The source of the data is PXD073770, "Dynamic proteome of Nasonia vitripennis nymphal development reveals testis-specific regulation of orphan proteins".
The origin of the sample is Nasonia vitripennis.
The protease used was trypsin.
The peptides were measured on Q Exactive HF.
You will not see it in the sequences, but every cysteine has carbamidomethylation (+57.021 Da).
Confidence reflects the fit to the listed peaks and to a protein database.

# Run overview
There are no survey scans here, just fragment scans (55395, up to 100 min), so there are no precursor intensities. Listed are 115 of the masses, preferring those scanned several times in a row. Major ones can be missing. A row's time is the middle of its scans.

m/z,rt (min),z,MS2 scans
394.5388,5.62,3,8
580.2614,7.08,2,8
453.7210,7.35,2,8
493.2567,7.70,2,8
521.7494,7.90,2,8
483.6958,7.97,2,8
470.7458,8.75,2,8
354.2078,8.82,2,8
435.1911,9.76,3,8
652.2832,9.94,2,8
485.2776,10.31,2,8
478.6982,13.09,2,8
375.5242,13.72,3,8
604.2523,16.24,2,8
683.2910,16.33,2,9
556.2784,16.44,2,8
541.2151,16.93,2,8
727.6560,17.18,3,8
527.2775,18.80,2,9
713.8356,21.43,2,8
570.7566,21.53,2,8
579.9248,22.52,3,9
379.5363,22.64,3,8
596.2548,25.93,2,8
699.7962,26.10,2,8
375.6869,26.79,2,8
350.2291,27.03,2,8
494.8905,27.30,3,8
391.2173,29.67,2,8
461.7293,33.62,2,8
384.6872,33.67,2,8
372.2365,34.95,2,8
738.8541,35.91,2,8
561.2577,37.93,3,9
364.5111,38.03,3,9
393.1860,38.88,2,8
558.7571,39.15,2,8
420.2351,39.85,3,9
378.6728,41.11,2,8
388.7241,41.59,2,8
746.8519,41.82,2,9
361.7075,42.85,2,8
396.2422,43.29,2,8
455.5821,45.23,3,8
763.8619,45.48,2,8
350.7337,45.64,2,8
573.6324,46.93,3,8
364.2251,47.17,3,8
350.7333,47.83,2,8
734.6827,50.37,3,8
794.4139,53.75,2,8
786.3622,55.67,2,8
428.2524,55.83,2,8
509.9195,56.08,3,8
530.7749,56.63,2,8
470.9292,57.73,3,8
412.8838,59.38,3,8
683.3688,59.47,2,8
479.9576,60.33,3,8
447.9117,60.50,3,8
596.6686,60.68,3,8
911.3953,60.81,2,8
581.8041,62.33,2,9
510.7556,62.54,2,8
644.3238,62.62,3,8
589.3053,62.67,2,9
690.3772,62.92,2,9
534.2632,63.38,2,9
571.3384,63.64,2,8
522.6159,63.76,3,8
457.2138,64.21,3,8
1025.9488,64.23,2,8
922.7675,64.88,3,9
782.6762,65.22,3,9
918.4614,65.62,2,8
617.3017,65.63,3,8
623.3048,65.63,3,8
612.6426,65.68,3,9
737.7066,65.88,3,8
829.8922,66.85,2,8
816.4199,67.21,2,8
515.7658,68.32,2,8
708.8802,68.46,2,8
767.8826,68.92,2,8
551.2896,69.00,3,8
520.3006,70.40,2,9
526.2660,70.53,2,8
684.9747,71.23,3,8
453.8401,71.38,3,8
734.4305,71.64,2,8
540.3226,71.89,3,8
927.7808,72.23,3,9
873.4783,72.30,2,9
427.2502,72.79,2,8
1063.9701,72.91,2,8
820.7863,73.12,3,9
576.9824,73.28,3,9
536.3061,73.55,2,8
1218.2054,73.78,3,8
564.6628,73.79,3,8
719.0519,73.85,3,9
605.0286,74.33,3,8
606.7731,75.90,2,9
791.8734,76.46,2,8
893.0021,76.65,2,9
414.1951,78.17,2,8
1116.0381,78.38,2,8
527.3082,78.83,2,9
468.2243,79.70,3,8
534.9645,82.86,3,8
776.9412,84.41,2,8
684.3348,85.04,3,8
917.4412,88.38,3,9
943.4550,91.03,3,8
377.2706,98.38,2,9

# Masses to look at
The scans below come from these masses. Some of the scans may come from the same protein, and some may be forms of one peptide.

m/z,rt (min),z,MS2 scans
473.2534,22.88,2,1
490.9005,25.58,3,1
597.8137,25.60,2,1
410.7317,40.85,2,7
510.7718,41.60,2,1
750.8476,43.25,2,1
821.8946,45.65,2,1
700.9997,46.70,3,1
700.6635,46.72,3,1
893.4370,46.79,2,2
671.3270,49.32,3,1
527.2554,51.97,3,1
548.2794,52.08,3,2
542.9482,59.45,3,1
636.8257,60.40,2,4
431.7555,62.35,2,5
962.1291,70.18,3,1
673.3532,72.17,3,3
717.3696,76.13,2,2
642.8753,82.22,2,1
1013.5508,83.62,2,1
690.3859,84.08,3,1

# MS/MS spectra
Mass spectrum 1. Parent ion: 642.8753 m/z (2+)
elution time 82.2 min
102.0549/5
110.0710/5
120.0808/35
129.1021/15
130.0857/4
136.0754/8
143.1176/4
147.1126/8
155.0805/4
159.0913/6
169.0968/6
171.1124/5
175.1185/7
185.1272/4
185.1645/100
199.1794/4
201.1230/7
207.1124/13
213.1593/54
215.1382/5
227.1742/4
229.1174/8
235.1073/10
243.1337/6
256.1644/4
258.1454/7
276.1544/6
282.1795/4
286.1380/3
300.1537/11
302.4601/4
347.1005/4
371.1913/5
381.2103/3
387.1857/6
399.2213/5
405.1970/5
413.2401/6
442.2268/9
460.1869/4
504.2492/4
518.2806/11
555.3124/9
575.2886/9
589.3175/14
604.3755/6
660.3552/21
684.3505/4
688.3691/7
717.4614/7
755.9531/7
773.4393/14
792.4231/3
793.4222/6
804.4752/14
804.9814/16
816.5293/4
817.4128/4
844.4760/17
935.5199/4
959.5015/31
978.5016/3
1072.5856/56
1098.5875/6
Best candidate: VILDALAALEEK, 99%
Annotated peaks: 102.05 (Imm-E), 129.10 (y1-H2O+), 130.09 (y1-NH3+), 147.11 (y1+), 185.13 (internal AL), 185.16 (a2+), 199.18 (internal IL-CO), 201.12 (internal LD-CO), 213.16 (b2+), 215.14 (internal LE-CO), 227.17 (internal IL), 229.12 (internal LD), 243.13 (internal LE), 256.16 (internal ALA), 258.15 (y2-H2O+), 276.15 (y2+), 300.15 (internal LDA), 371.19 (internal DALA), 387.19 (y3-H2O+), 405.20 (y3+), 413.24 (internal ILDA), 518.28 (y4+), 589.32 (y5+), 660.36 (y6+), 773.44 (y7+), 844.48 (y8+), 959.50 (y9+), 1072.59 (y10+)

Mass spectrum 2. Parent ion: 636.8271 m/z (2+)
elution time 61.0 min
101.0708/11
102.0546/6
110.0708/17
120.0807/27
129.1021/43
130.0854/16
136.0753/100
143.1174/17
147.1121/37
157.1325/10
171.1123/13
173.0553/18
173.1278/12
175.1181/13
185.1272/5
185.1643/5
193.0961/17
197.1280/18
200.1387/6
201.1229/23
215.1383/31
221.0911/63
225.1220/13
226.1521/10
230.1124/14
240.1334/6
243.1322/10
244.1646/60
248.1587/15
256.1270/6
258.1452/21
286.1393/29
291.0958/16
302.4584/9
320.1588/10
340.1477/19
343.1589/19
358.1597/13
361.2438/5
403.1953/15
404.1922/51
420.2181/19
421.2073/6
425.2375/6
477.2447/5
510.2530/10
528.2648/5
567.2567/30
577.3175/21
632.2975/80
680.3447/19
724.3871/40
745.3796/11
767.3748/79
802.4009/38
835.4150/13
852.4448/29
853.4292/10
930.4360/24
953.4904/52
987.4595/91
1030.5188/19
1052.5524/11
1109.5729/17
Best candidate: YGVTQFTDLTK, 99%
Annotated peaks: 101.07 (Imm-Q), 120.08 (Imm-F), 129.10 (y1-H2O+), 130.09 (y1-NH3+), 136.08 (Imm-Y), 147.11 (y1+), 193.10 (a2+), 221.09 (b2+), 240.13 (internal GVT-H2O), 248.16 (y2+), 258.15 (internal GVT), 320.16 (b3+), 361.24 (y3+), 403.20 (b4-H2O+), 421.21 (b4+), 477.24 (y8++), 577.32 (y5+), 724.39 (y6+), 835.42 (y7-NH3+), 852.44 (y7+), 953.49 (y8+), 1052.55 (y9+), 1109.57 (y10+)
Likely also present: DGLGYSLYCPK/2 at m/z 636.80, with 173.06 (b2+), 244.16 (y2+), 286.14 (b3+), 343.16 (b4+), 404.19 (y3+), 567.26 (y4+), 680.34 (y5+), 767.37 (y6+), 930.44 (y7+), 987.46 (y8+)

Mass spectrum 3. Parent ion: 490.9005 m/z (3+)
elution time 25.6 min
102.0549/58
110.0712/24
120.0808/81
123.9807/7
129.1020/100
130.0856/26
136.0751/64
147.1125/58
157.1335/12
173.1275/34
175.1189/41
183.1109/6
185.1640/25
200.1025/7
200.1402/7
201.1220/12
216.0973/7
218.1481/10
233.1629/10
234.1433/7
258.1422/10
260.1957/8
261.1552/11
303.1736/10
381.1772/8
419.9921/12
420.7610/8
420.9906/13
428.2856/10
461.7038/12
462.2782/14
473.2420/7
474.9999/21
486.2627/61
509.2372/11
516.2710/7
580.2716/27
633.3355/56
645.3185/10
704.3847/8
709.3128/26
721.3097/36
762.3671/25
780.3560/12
Best candidate: LRTDFEEAQM(+15.99)SK, 99%
Annotated peaks: 102.05 (Imm-E), 120.08 (Imm-F), 129.10 (y1-H2O+), 130.09 (y1-NH3+), 147.11 (y1+), 234.14 (y2+), 381.18 (y3+), 486.26 (b4+), 509.24 (y4+), 516.27 (y5-CH4SO+), 580.27 (y5+), 633.34 (b5+), 645.32 (y6-CH4SO+), 709.31 (y6+), 762.37 (b6+)

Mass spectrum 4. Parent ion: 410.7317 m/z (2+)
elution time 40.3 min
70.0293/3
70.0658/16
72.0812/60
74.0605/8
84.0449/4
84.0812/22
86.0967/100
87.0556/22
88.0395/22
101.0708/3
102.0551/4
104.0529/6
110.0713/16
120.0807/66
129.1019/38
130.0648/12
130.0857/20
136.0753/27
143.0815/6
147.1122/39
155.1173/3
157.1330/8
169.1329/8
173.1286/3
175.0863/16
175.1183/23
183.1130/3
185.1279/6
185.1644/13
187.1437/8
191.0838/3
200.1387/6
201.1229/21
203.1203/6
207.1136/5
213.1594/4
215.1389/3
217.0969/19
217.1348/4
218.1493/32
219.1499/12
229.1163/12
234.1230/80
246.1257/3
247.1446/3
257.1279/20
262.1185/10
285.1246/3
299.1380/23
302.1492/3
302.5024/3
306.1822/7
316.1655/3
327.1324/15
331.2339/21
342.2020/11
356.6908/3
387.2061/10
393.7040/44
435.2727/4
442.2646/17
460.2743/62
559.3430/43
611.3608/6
Best candidate: NFVELAK, 99%
Annotated peaks: 72.08 (Imm-V), 84.04 (Imm-E-H2O), 84.08 (Imm-K-NH3), 86.10 (Imm-L/I), 87.06 (a1+), 102.06 (Imm-E), 120.08 (Imm-F), 129.10 (y1-H2O+), 130.09 (y1-NH3+), 147.11 (y1+), 157.13 (internal LA-CO), 185.13 (internal LA), 200.14 (y2-H2O+), 201.12 (y2-NH3+), 218.15 (y2+), 219.15 (internal FV-CO), 229.12 (internal VE), 234.12 (a2+), 247.14 (internal FV), 262.12 (b2+), 331.23 (y3+), 342.20 (internal VEL), 442.26 (y4-H2O+), 460.27 (y4+), 559.34 (y5+)

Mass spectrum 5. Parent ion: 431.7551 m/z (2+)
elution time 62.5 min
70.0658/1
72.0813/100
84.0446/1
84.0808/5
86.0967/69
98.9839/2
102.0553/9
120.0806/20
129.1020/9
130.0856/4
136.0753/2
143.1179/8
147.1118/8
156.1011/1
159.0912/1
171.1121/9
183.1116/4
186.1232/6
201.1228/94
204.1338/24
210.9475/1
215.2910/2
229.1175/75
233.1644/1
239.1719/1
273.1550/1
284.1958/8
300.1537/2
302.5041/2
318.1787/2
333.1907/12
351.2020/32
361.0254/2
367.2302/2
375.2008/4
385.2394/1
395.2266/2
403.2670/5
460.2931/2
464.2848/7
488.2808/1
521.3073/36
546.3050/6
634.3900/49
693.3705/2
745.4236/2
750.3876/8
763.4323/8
Best candidate: VEIGLFGK, 99%
Annotated peaks: 72.08 (Imm-V), 84.04 (Imm-E-H2O), 84.08 (Imm-K-NH3), 86.10 (Imm-L/I), 102.06 (Imm-E), 120.08 (Imm-F), 129.10 (y1-H2O+), 130.09 (y1-NH3+), 143.12 (internal IG-CO), 147.11 (y1+), 171.11 (internal IG), 186.12 (y2-H2O+), 201.12 (a2+), 204.13 (y2+), 229.12 (b2+), 284.20 (internal IGL), 300.15 (internal EIG), 318.18 (internal GLF), 333.19 (y3-H2O+), 351.20 (y3+), 375.20 (internal GLFG), 464.28 (y4+), 521.31 (y5+), 634.39 (y6+), 745.42 (y7-H2O+), 763.43 (y7+)

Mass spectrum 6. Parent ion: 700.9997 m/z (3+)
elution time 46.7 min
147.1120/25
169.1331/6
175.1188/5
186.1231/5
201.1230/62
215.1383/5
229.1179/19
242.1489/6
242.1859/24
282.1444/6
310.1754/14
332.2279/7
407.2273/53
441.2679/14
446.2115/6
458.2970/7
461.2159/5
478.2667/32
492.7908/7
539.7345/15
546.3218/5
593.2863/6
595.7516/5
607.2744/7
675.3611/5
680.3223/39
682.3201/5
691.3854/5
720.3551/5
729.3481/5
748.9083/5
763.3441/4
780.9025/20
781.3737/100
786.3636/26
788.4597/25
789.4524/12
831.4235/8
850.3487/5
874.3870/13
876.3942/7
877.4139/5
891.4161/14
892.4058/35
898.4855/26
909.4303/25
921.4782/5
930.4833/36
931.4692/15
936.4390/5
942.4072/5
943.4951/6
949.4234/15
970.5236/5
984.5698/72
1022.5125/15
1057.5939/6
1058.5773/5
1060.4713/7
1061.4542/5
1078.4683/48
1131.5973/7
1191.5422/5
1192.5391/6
Best candidate: DLNEKGEYELQTSDAPYK via the M+1 peak, 99%
Annotated peaks: 147.11 (y1+), 186.12 (internal KG), 201.12 (a2+), 229.12 (b2+), 242.15 (internal LQ), 310.18 (y2+), 407.23 (y3+), 446.21 (y8-H2O++), 478.27 (y4+), 539.73 (b9++), 593.29 (y5+), 680.32 (y6+), 781.37 (y7+), 786.36 (b7+), 891.42 (y8-H2O+), 892.41 (y8-NH3+), 909.43 (y8+), 936.44 (y16++), 949.42 (b8+), 1022.51 (y9+), 1060.47 (b9-H2O+), 1061.45 (b9-NH3+), 1078.47 (b9+), 1191.54 (b10+), 1192.54 (b10+ 13C)

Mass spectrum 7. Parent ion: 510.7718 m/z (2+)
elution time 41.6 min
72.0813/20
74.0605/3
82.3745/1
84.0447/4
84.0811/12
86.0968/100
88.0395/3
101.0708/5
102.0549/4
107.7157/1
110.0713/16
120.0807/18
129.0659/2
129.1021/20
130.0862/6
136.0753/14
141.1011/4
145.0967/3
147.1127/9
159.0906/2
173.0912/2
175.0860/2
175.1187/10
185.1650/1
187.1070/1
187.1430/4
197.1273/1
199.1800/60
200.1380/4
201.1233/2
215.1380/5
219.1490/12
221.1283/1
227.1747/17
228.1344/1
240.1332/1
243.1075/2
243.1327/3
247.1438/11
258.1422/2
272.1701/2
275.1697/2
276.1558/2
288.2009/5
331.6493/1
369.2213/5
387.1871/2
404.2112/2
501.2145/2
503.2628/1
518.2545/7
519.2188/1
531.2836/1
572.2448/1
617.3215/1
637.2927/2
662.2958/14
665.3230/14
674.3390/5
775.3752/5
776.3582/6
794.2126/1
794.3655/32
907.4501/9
Best candidate: LLEFNQEK, 99%
Annotated peaks: 84.04 (Imm-E-H2O), 84.08 (Imm-K-NH3), 86.10 (Imm-L/I), 101.07 (Imm-Q), 102.05 (Imm-E), 120.08 (Imm-F), 129.10 (y1-H2O+), 130.09 (y1-NH3+), 147.11 (y1+), 199.18 (a2+), 215.14 (internal LE-CO), 227.17 (b2+), 243.11 (internal NQ), 243.13 (internal LE), 258.14 (y2-H2O+), 276.16 (y2+), 387.19 (y3-NH3+), 404.21 (y3+), 518.25 (y4+), 519.22 (internal EFNQ), 617.32 (b5+), 665.32 (y5+), 776.36 (y6-H2O+), 794.37 (y6+), 907.45 (y7+)

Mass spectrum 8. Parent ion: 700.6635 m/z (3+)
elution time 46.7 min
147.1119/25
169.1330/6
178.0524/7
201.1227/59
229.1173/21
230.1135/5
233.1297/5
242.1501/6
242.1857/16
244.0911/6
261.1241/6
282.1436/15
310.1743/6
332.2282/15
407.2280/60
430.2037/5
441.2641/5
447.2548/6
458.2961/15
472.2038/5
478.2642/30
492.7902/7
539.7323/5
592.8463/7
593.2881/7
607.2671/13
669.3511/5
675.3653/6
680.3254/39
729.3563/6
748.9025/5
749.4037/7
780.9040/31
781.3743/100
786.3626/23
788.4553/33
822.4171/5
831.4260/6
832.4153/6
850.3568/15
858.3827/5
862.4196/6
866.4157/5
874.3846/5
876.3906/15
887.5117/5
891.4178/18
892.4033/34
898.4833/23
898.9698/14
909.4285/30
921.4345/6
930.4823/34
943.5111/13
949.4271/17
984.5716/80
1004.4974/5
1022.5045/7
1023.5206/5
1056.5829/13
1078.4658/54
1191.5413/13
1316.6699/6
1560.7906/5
Best candidate: DLNEKGEYELQTSDAPYK, 99%
Annotated peaks: 147.11 (y1+), 201.12 (a2+), 229.12 (b2+), 230.11 (internal QT), 233.13 (internal PY-CO), 242.15 (internal LQ), 244.09 (internal NE), 261.12 (internal PY), 310.17 (y2+), 407.23 (y3+), 472.20 (b4+), 478.26 (y4+), 539.73 (b9++), 593.29 (y5+), 680.33 (y6+), 781.37 (y7+), 786.36 (b7+), 891.42 (y8-H2O+), 892.40 (y8-NH3+), 909.43 (y8+), 921.43 (a8+), 949.43 (b8+), 1004.50 (y9-H2O+), 1022.50 (y9+), 1078.47 (b9+), 1191.54 (b10+)
Likely also present: IKPTTPFGQM(+15.99)PVLEVDGKK/3 at m/z 701.05, with 242.19 (b2+), 332.23 (y3+), 447.25 (y4+), 675.37 (y6+), 887.51 (y8+), 984.57 (y9+)

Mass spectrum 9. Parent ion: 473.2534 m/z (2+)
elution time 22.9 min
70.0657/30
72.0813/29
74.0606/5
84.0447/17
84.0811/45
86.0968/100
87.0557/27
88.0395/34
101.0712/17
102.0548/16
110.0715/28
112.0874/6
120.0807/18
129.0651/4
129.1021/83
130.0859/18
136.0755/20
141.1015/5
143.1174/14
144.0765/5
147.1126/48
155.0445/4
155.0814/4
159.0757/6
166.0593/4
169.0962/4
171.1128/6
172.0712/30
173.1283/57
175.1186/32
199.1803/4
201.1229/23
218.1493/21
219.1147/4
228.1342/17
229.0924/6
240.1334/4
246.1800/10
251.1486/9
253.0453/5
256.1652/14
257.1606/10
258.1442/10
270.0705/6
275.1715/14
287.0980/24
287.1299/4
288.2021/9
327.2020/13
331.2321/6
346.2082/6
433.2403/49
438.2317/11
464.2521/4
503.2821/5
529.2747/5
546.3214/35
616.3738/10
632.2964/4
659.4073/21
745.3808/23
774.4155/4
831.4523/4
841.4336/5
Best candidate: NGDLISAQK, 99%
Annotated peaks: 84.04 (Imm-Q-NH3), 84.08 (Imm-K-NH3), 86.10 (Imm-L/I), 87.06 (a1+), 88.04 (Imm-D), 101.07 (Imm-Q), 129.10 (y1-H2O+), 130.09 (y1-NH3+), 144.08 (a2+), 147.11 (y1+), 155.04 (b2-NH3+), 172.07 (b2+), 257.16 (y2-H2O+), 258.14 (y2-NH3+), 270.07 (b3-NH3+), 275.17 (y2+), 287.10 (b3+), 346.21 (y3+), 433.24 (y4+), 464.25 (prec-H2O++), 546.32 (y5+), 659.41 (y6+), 831.45 (y8+)

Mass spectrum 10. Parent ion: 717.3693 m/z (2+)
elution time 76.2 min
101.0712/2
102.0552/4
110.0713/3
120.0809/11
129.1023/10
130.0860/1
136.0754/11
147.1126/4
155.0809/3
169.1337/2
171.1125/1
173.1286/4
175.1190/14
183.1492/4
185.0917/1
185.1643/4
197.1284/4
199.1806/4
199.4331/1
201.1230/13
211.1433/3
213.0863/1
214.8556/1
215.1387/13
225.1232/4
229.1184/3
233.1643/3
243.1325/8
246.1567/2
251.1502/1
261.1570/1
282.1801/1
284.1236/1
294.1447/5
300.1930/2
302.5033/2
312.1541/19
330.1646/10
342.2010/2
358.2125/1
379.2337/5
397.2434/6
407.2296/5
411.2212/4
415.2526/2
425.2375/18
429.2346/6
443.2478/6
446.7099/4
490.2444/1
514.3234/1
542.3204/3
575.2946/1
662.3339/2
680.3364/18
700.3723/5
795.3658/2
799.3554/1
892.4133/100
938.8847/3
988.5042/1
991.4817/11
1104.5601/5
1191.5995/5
Best candidate: ELSLVPDAATFDR, 99%
Annotated peaks: 102.06 (a1+), 120.08 (Imm-F), 169.13 (internal VP-CO), 173.13 (internal LS-CO), 175.12 (y1+), 185.09 (internal PD-CO), 197.13 (internal VP), 201.12 (internal LS), 213.09 (internal PD), 215.14 (a2+), 225.12 (b2-H2O+), 243.13 (b2+), 282.18 (internal SLV-H2O), 284.12 (internal PDA), 300.19 (internal SLV), 312.15 (b3-H2O+), 330.16 (b3+), 397.24 (internal SLVP), 415.25 (a4+), 425.24 (b4-H2O+), 443.25 (b4+), 446.71 (y8++), 514.32 (a5+), 542.32 (b5+), 662.33 (y6-H2O+), 680.34 (y6+), 795.37 (y7+), 892.41 (y8+), 991.48 (y9+), 1104.56 (y10+), 1191.60 (y11+)

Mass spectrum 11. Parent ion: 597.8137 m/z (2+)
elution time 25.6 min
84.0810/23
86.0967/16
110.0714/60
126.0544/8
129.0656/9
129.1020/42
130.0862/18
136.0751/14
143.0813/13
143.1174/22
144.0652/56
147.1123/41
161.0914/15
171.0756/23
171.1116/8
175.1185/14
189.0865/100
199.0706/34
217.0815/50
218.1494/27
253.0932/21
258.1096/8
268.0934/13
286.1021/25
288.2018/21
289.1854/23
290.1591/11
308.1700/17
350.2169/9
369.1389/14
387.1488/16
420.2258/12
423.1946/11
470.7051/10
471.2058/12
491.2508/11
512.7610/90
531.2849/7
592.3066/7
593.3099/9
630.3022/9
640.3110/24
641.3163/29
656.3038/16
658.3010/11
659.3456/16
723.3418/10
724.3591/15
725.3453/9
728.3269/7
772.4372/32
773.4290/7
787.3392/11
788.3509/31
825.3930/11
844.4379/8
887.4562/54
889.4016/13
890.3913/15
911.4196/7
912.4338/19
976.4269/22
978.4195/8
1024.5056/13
Best candidate: AVHDLQNEIR, 99%
Annotated peaks: 86.10 (Imm-L/I), 110.07 (Imm-H), 143.12 (a2+), 171.11 (b2+), 175.12 (y1+), 288.20 (y2+), 290.16 (b3-H2O+), 308.17 (b3+), 423.19 (b4+), 512.76 (y8++), 531.28 (y4+), 659.35 (y5+), 772.44 (y6+), 887.46 (y7+), 889.40 (b8-H2O+), 890.39 (b8-NH3+), 1024.51 (y8+)
Likely also present: DTSTM(+15.99)GYMAAK/2 at m/z 596.25, with 147.11 (y1+), 217.08 (b2+), 218.15 (y2+), 289.19 (y3+), 420.23 (y4+), 640.31 (y6+), 787.34 (y7+)

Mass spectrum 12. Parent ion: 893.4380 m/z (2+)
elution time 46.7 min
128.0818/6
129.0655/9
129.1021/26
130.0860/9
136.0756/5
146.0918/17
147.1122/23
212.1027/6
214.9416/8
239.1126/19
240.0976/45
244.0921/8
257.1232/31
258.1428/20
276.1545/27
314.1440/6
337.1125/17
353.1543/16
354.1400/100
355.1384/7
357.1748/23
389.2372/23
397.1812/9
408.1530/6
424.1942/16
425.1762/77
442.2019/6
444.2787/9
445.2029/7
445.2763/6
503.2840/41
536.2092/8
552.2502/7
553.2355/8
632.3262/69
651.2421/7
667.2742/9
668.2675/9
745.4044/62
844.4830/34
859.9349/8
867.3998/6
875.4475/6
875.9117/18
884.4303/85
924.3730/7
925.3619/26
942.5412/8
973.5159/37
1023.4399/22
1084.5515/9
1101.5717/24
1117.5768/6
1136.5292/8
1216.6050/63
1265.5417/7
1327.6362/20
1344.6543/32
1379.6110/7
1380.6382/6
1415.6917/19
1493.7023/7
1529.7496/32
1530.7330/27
Best candidate: QQNAQDQEVIENIEK, 99%
Annotated peaks: 129.10 (y1-H2O+), 130.09 (y1-NH3+), 147.11 (y1+), 239.11 (b2-H2O+), 240.10 (b2-NH3+), 244.09 (internal QD), 257.12 (b2+), 258.14 (y2-H2O+), 276.15 (y2+), 314.14 (internal QNA), 353.15 (b3-H2O+), 354.14 (b3-NH3+), 357.17 (internal QEV), 389.24 (y3+), 424.19 (b4-H2O+), 425.18 (b4-NH3+), 442.20 (b4+), 503.28 (y4+), 552.25 (b5-H2O+), 553.24 (b5-NH3+), 632.33 (y5+), 667.27 (b6-H2O+), 668.27 (b6-NH3+), 745.40 (y6+), 844.48 (y7+), 884.43 (prec-H2O++), 924.37 (b8-H2O+), 925.36 (b8-NH3+), 973.52 (y8+), 1023.44 (b9-H2O+), 1084.55 (y9-NH3+), 1101.57 (y9+), 1136.53 (b10-H2O+), 1216.61 (y10+), 1327.64 (y11-NH3+), 1344.65 (y11+), 1379.61 (b12-H2O+), 1415.69 (y12+), 1529.75 (y13+)

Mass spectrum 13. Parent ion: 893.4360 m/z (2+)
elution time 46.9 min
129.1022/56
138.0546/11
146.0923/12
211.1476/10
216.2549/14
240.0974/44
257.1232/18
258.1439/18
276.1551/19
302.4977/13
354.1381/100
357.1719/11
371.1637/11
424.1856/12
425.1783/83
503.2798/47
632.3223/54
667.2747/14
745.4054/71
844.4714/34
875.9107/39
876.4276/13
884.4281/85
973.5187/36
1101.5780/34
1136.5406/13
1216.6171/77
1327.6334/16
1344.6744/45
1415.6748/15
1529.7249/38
The same precursor as scan 12 and at about the same time. Recurring here: that scan's y6+, y7+, y8+, y9+, y10+, y11+, y12+ and y13+.
Best candidate: QQNAQDQEVIENIEK, 99%
Annotated peaks: 129.10 (y1-H2O+), 240.10 (b2-NH3+), 257.12 (b2+), 258.14 (y2-H2O+), 276.16 (y2+), 354.14 (b3-NH3+), 371.16 (b3+), 424.19 (b4-H2O+), 425.18 (b4-NH3+), 503.28 (y4+), 632.32 (y5+), 667.27 (b6-H2O+), 745.41 (y6+), 844.47 (y7+), 884.43 (prec-H2O++), 973.52 (y8+), 1101.58 (y9+), 1136.54 (b10-H2O+), 1216.62 (y10+), 1327.63 (y11-NH3+), 1344.67 (y11+), 1415.67 (y12+), 1529.72 (y13+)

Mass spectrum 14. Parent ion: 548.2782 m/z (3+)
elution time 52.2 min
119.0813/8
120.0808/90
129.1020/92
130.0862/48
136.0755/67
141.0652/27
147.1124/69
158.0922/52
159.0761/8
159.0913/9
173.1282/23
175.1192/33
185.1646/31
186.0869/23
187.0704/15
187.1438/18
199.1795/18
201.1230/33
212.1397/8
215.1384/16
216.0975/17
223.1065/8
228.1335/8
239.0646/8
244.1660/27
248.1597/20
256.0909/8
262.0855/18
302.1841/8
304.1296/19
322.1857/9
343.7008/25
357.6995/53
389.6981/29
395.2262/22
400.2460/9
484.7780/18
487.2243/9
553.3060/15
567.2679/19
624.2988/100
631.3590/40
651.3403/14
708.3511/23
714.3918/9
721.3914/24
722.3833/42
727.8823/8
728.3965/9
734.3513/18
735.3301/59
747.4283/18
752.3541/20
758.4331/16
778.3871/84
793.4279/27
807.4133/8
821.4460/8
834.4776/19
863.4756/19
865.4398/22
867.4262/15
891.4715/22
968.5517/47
Best candidate: VIRDFM(+15.99)IQGGDFTK, 99%
Annotated peaks: 120.08 (Imm-F), 129.10 (y1-H2O+), 130.09 (y1-NH3+), 147.11 (y1+), 158.09 (internal QG-CO), 185.16 (a2+), 186.09 (internal QG), 248.16 (y2+), 389.70 (b6++), 395.23 (y3+), 624.30 (y6+), 631.36 (b5+), 714.39 (b6-CH4SO+), 734.35 (y7-H2O+), 735.33 (y7-NH3+), 752.35 (y7+), 778.39 (b6+), 863.48 (a7+), 865.44 (y8+), 891.47 (b7+)

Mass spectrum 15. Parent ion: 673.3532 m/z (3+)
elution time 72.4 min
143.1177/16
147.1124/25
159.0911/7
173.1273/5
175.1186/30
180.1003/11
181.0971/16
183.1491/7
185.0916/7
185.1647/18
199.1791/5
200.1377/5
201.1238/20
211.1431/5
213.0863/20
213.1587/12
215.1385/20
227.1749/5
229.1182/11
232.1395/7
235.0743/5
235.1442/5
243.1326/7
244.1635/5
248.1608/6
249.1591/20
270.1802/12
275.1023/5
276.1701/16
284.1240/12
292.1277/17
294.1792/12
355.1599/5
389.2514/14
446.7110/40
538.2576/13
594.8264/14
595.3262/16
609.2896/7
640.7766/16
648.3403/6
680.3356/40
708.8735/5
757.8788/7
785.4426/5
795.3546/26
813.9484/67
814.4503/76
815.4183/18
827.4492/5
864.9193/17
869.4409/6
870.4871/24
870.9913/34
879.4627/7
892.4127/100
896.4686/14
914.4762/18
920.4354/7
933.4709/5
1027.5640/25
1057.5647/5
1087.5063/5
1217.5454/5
Compared with scan 10, this peptide measures about 584.31 Da heavier. The peaks in common include that scan's y1+, y6+, y7+, y8+ and y8++. Moved by the same mass: that scan's b2+ to 827.45 (b7+ here), b3+ to 914.48 (b8+ here), b4+ to 1027.56 (b9+ here).
Best candidate: VLEDKELSLVPDAATFDR, 99%
Annotated peaks: 175.12 (y1+), 185.16 (a2+), 213.16 (b2+), 284.12 (internal PDA), 355.16 (internal PDAA), 446.71 (y8++), 538.26 (y4+), 609.29 (y5+), 680.34 (y6+), 795.35 (y7+), 827.45 (b7+), 892.41 (y8+), 896.47 (b8-H2O+), 914.48 (b8+), 1027.56 (b9+)

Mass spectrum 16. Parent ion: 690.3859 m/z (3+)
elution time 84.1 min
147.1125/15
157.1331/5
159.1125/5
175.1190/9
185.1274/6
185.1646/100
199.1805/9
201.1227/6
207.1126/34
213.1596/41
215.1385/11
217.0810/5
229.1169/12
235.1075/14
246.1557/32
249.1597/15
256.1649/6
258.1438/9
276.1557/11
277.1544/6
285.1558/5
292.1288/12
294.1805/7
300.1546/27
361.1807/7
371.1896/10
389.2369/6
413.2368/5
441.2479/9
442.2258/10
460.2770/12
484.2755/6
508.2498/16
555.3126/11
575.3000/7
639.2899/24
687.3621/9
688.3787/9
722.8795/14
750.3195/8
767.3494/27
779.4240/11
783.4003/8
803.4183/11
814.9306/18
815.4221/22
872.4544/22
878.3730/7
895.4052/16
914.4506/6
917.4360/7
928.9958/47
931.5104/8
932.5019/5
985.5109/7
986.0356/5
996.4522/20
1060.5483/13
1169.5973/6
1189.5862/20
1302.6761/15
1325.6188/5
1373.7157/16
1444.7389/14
Against scan 1, this peptide measures about 784.40 Da heavier. The peaks in common include that scan's b2+, y1+ and y2+. Moved by the same mass: scan 1's y3+ to 1189.59 (y10+ here), y4+ to 1302.68 (y11+ here), y5+ to 1373.72 (y12+ here), y6+ to 1444.74 (y13+ here).
Best candidate: VILDALAALEEKDIDALEK, 99%
Annotated peaks: 147.11 (y1+), 157.13 (internal AL-CO), 185.13 (internal AL), 185.16 (a2+), 201.12 (internal LD-CO), 213.16 (b2+), 229.12 (internal LD), 256.16 (internal ALA), 258.14 (y2-H2O+), 276.16 (y2+), 300.15 (internal LDA), 371.19 (internal DALA), 389.24 (y3+), 413.24 (internal ILDA), 460.28 (y4+), 575.30 (y5+), 687.36 (y12++), 688.38 (y6+), 722.88 (y13++), 779.42 (y14++), 803.42 (y7+), 814.93 (y15++), 872.45 (y16++), 929.00 (y17++), 931.51 (y8+), 1060.55 (y9+), 1189.59 (y10+), 1302.68 (y11+), 1373.72 (y12+), 1444.74 (y13+)
Likely also present: IYNGLSVSELTQQMFDAR/3 at m/z 691.34, with 175.12 (y1+), 246.16 (y2+), 277.15 (b2+), 361.18 (y3+), 508.25 (y4+), 639.29 (y5+), 767.35 (y6+), 895.41 (y7+), 996.45 (y8+), 1325.62 (y11+)

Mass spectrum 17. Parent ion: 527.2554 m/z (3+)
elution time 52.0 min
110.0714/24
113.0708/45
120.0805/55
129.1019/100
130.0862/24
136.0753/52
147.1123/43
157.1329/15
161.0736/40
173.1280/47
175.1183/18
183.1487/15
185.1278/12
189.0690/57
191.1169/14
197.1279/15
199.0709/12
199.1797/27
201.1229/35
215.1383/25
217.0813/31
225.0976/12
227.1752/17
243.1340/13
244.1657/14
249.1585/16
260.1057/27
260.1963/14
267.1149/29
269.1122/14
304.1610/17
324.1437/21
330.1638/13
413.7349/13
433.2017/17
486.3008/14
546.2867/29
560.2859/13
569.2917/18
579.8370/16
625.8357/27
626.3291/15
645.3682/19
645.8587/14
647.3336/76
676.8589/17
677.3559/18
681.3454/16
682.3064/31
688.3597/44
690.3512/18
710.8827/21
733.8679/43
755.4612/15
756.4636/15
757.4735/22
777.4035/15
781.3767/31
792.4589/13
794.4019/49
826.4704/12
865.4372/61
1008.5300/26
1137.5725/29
Best candidate: not identified
Some peaks fit a peptide that may have been co-isolated: GMAFTIEER/2 at m/z 527.25, with 175.12 (y1+), 189.07 (b2+), 260.11 (b3+), 304.16 (y2+), 433.20 (y3+), 546.29 (y4+), 647.33 (y5+), 794.40 (y6+), 865.44 (y7+)

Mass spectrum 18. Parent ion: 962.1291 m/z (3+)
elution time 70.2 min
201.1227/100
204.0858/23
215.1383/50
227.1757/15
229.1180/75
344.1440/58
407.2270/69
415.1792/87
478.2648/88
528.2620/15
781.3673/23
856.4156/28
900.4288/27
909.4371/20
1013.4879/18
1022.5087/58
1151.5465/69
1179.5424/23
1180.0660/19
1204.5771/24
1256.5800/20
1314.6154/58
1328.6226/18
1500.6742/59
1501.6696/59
Against scan 8, this peptide measures about 784.40 Da heavier. Shared peaks include scan 8's b2+, y3+, y4+, y7+, y8+ and y9+. Shifted by that mass: scan 8's b4+ to 1256.58 (b11+ here).
Best candidate: DIDALEKDLNEKGEYELQTSDAPYK, 99%
Annotated peaks: 201.12 (a2+), 229.12 (b2+), 344.14 (b3+), 407.23 (y3+), 415.18 (b4+), 478.26 (y4+), 528.26 (b5+), 781.37 (y7+), 900.43 (b8+), 909.44 (y8+), 1022.51 (y9+), 1151.55 (y10+), 1256.58 (b11+), 1314.62 (y11+), 1328.62 (y23++), 1500.67 (y13+), 1501.67 (y13+ 13C)

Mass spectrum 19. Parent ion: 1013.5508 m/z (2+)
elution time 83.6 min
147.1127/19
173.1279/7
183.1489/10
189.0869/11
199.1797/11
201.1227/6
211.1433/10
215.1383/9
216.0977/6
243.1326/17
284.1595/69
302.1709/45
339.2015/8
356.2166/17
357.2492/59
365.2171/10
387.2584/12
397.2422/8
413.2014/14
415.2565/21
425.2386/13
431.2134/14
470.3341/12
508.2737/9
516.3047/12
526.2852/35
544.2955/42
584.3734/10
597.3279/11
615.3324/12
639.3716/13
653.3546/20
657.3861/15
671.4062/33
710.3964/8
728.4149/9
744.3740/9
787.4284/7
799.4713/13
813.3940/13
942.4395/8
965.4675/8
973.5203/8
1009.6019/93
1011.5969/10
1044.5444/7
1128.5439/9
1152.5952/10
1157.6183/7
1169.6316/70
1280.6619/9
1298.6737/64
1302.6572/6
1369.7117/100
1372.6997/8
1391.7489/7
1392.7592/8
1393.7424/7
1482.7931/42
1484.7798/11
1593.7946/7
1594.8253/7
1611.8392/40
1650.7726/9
Best candidate: TSLIEIAECPLQSNLPIK, 99%
Annotated peaks: 147.11 (y1+), 173.13 (internal SL-CO), 183.15 (internal PL-CO), 189.09 (b2+), 201.12 (internal SL), 211.14 (internal PL), 215.14 (internal IE-CO), 216.10 (internal QS), 243.13 (internal IE), 284.16 (b3-H2O+), 302.17 (b3+), 339.20 (internal PLQ), 356.22 (internal LIE), 357.25 (y3+), 387.26 (a4+), 397.24 (b4-H2O+), 415.26 (b4+), 470.33 (y4+), 516.30 (a5+), 526.29 (b5-H2O+), 544.30 (b5+), 584.37 (y5+), 639.37 (b6-H2O+), 657.39 (b6+), 671.41 (y6+), 728.41 (b7+), 799.47 (y7+), 1009.60 (y9+), 1152.60 (y10-NH3+), 1169.63 (y10+), 1280.66 (y11-H2O+), 1298.67 (y11+), 1369.71 (y12+), 1482.79 (y13+), 1594.83 (y14-NH3+), 1611.84 (y14+)

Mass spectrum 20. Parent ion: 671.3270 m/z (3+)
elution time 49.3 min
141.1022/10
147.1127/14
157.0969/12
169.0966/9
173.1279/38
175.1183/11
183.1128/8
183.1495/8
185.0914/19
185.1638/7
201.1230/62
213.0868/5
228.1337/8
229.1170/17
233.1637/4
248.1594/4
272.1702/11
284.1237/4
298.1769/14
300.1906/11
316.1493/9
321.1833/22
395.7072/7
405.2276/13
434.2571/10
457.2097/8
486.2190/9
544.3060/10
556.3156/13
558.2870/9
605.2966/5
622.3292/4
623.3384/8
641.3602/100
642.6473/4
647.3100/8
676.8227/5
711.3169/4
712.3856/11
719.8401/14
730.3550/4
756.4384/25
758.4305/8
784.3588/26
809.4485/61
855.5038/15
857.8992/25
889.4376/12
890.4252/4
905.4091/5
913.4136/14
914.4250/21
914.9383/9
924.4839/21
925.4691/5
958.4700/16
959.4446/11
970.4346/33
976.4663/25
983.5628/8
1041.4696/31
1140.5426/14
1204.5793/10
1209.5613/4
Best candidate: SPLFESAAPYREDDVSTK, 90%
Annotated peaks: 147.11 (y1+), 157.10 (a2+), 185.09 (b2+), 248.16 (y2+), 298.18 (b3+), 434.26 (y4+), 605.30 (y10++), 711.32 (y13-NH3++), 719.84 (y13++), 784.36 (y14++), 857.90 (y15++), 914.43 (y16++), 1209.56 (y10+)
Likely also present: DLSKNPYASIDPAPPAQTK/3 at m/z 671.68, with 229.12 (b2+), 316.15 (b3+), 544.31 (y5+), 558.29 (b5+), 641.36 (y6+), 809.45 (y8+), 889.44 (b8+), 976.47 (b9+), 1204.58 (b11+)

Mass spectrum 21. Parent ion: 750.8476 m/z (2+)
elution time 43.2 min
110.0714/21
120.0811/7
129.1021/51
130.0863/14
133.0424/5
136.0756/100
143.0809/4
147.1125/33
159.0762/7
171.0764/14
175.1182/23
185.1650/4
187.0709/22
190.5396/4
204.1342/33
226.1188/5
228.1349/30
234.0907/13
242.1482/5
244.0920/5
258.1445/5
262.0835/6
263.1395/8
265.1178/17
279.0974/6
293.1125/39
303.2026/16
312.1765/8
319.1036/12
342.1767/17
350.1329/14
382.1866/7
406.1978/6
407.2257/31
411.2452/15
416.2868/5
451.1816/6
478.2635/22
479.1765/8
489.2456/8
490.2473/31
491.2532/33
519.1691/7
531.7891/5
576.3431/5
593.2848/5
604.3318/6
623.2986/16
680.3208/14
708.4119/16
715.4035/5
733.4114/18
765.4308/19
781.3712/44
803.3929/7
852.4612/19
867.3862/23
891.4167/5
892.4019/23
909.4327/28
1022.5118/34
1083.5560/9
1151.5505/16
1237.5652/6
Against scan 8, this peptide measures about 599.29 Da lighter. Shared peaks include that scan's y1+, y3+, y4+, y5+, y6+, y7+, y8+ and y9+. Moved by the same mass: that scan's b7+ to 187.07 (b2+ here), b8+ to 350.13 (b3+ here), b9+ to 479.18 (b4+ here).
Best candidate: GEYELQTSDAPYK, 99%
Annotated peaks: 129.10 (y1-H2O+), 130.09 (y1-NH3+), 136.08 (Imm-Y), 147.11 (y1+), 159.08 (a2+), 187.07 (b2+), 242.15 (internal LQ), 265.12 (internal EY-CO), 293.11 (internal EY), 350.13 (b3+), 382.19 (y7-H2O++), 406.20 (internal YEL), 407.23 (y3+), 451.18 (a4+), 478.26 (y4+), 479.18 (b4+), 593.28 (y5+), 680.32 (y6+), 781.37 (y7+), 891.42 (y8-H2O+), 892.40 (y8-NH3+), 909.43 (y8+), 1022.51 (y9+), 1151.55 (y10+)

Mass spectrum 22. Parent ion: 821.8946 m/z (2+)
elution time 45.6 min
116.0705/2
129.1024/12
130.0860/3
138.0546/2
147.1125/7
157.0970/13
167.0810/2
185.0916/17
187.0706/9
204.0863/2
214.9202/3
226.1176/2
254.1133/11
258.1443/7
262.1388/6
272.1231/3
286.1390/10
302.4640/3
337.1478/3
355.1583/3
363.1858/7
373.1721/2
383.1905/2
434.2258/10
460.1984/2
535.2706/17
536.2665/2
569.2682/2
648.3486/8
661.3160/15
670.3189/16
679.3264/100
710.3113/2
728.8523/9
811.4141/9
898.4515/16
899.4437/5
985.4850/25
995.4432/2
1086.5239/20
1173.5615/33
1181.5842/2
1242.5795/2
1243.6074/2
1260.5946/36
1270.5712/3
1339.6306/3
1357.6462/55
Best candidate: no confident match

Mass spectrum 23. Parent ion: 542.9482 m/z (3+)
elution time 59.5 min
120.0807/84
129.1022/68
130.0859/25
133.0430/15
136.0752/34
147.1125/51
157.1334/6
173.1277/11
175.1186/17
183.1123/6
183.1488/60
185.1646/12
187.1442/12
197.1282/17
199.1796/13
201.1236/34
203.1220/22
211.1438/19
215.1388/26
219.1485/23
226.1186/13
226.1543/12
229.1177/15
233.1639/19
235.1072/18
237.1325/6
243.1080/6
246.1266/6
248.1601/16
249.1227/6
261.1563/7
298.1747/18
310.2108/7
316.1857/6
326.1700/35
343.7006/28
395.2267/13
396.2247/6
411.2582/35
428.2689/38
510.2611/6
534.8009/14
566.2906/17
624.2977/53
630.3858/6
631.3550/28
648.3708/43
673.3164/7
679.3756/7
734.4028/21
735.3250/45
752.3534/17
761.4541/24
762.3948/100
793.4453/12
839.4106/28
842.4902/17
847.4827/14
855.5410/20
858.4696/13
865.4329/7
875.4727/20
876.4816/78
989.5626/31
Against scan 14, this peptide measures about 15.99 Da lighter. Shared peaks include that scan's b5+, y1+, y2+, y3+, y6+, y7+ and y8+. Moved by the same mass: that scan's b6+ to 762.39, b7+ to 875.47.
Best candidate: VIRDFMIQGGDFTK, 99%
Annotated peaks: 120.08 (Imm-F), 129.10 (y1-H2O+), 130.09 (y1-NH3+), 147.11 (y1+), 185.16 (a2+), 243.11 (internal QGG), 248.16 (y2+), 316.19 (b5++), 395.23 (y3+), 510.26 (y4+), 624.30 (y6+), 631.36 (b5+), 734.40 (a6+), 735.33 (y7-NH3+), 752.35 (y7+), 762.39 (b6+), 847.48 (a7+), 858.47 (b7-NH3+), 865.43 (y8+), 875.47 (b7+)

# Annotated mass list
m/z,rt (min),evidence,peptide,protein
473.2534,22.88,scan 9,NGDLISAQK,Cysteine proteinase CG12163 (A0A7M7G8P9)
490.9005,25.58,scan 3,LRTDFEEAQM(+15.99)SK,Glucosidase 2 subunit beta (A0A7M7H643)
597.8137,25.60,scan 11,AVHDLQNEIR,Glucosidase 2 subunit beta (A0A7M7H643)
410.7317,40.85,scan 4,NFVELAK,Peptidyl-prolyl cis-trans isomerase (A0A7M7GIP1)
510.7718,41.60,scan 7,LLEFNQEK,Glycine--tRNA ligase (A0A7M7GBT4)
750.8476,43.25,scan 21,GEYELQTSDAPYK,Glycine--tRNA ligase (A0A7M7GBT4)
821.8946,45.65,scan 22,no label,-
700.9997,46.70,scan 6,DLNEKGEYELQTSDAPYK via the M+1 peak,Glycine--tRNA ligase (A0A7M7GBT4)
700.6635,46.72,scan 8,DLNEKGEYELQTSDAPYK,Glycine--tRNA ligase (A0A7M7GBT4)
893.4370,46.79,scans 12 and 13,QQNAQDQEVIENIEK,Cysteine proteinase CG12163 (A0A7M7G8P9)
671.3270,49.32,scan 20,SPLFESAAPYREDDVSTK,Cysteine proteinase CG12163 (A0A7M7G8P9)
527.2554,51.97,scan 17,no label,-
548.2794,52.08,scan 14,VIRDFM(+15.99)IQGGDFTK,Peptidyl-prolyl cis-trans isomerase (A0A7M7GIP1)
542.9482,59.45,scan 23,VIRDFMIQGGDFTK,Peptidyl-prolyl cis-trans isomerase (A0A7M7GIP1)
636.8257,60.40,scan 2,YGVTQFTDLTK,Cysteine proteinase CG12163 (A0A7M7G8P9)
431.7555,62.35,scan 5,VEIGLFGK,Peptidyl-prolyl cis-trans isomerase (A0A7M7GIP1)
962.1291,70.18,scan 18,DIDALEKDLNEKGEYELQTSDAPYK,Glycine--tRNA ligase (A0A7M7GBT4)
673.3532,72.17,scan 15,VLEDKELSLVPDAATFDR,Glycine--tRNA ligase (A0A7M7GBT4)
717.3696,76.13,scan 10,ELSLVPDAATFDR,Glycine--tRNA ligase (A0A7M7GBT4)
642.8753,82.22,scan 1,VILDALAALEEK,Glycine--tRNA ligase (A0A7M7GBT4)
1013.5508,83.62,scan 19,TSLIEIAECPLQSNLPIK,Cysteine proteinase CG12163 (A0A7M7G8P9)
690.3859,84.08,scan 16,VILDALAALEEKDIDALEK,Glycine--tRNA ligase (A0A7M7GBT4)

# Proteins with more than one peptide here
- Scans 1, 6, 7, 8, 10, 15, 16, 18 and 21: 8 peptides of Glycine--tRNA ligase (100123216, A0A7M7GBT4). These scans cover residues 108-125, 315-322 and 518-554 of its 737 residues.
- Scans 2, 9, 12, 13, 19 and 20: 5 peptides of Cysteine proteinase CG12163 (100123649, A0A7M7G8P9). These scans cover residues 63-71, 132-146, 251-268, 309-326 and 775-785 of its 1036 residues.
- Scans 3 and 11: 2 peptides of Glucosidase 2 subunit beta (A0A7M7H643). These scans cover residues 176-187 and 397-406 of its 540 residues.
- Scans 4, 5, 14 and 23: 3 peptides of Peptidyl-prolyl cis-trans isomerase (A0A7M7GIP1). These scans cover residues 48-55, 63-69 and 84-97 of its 208 residues.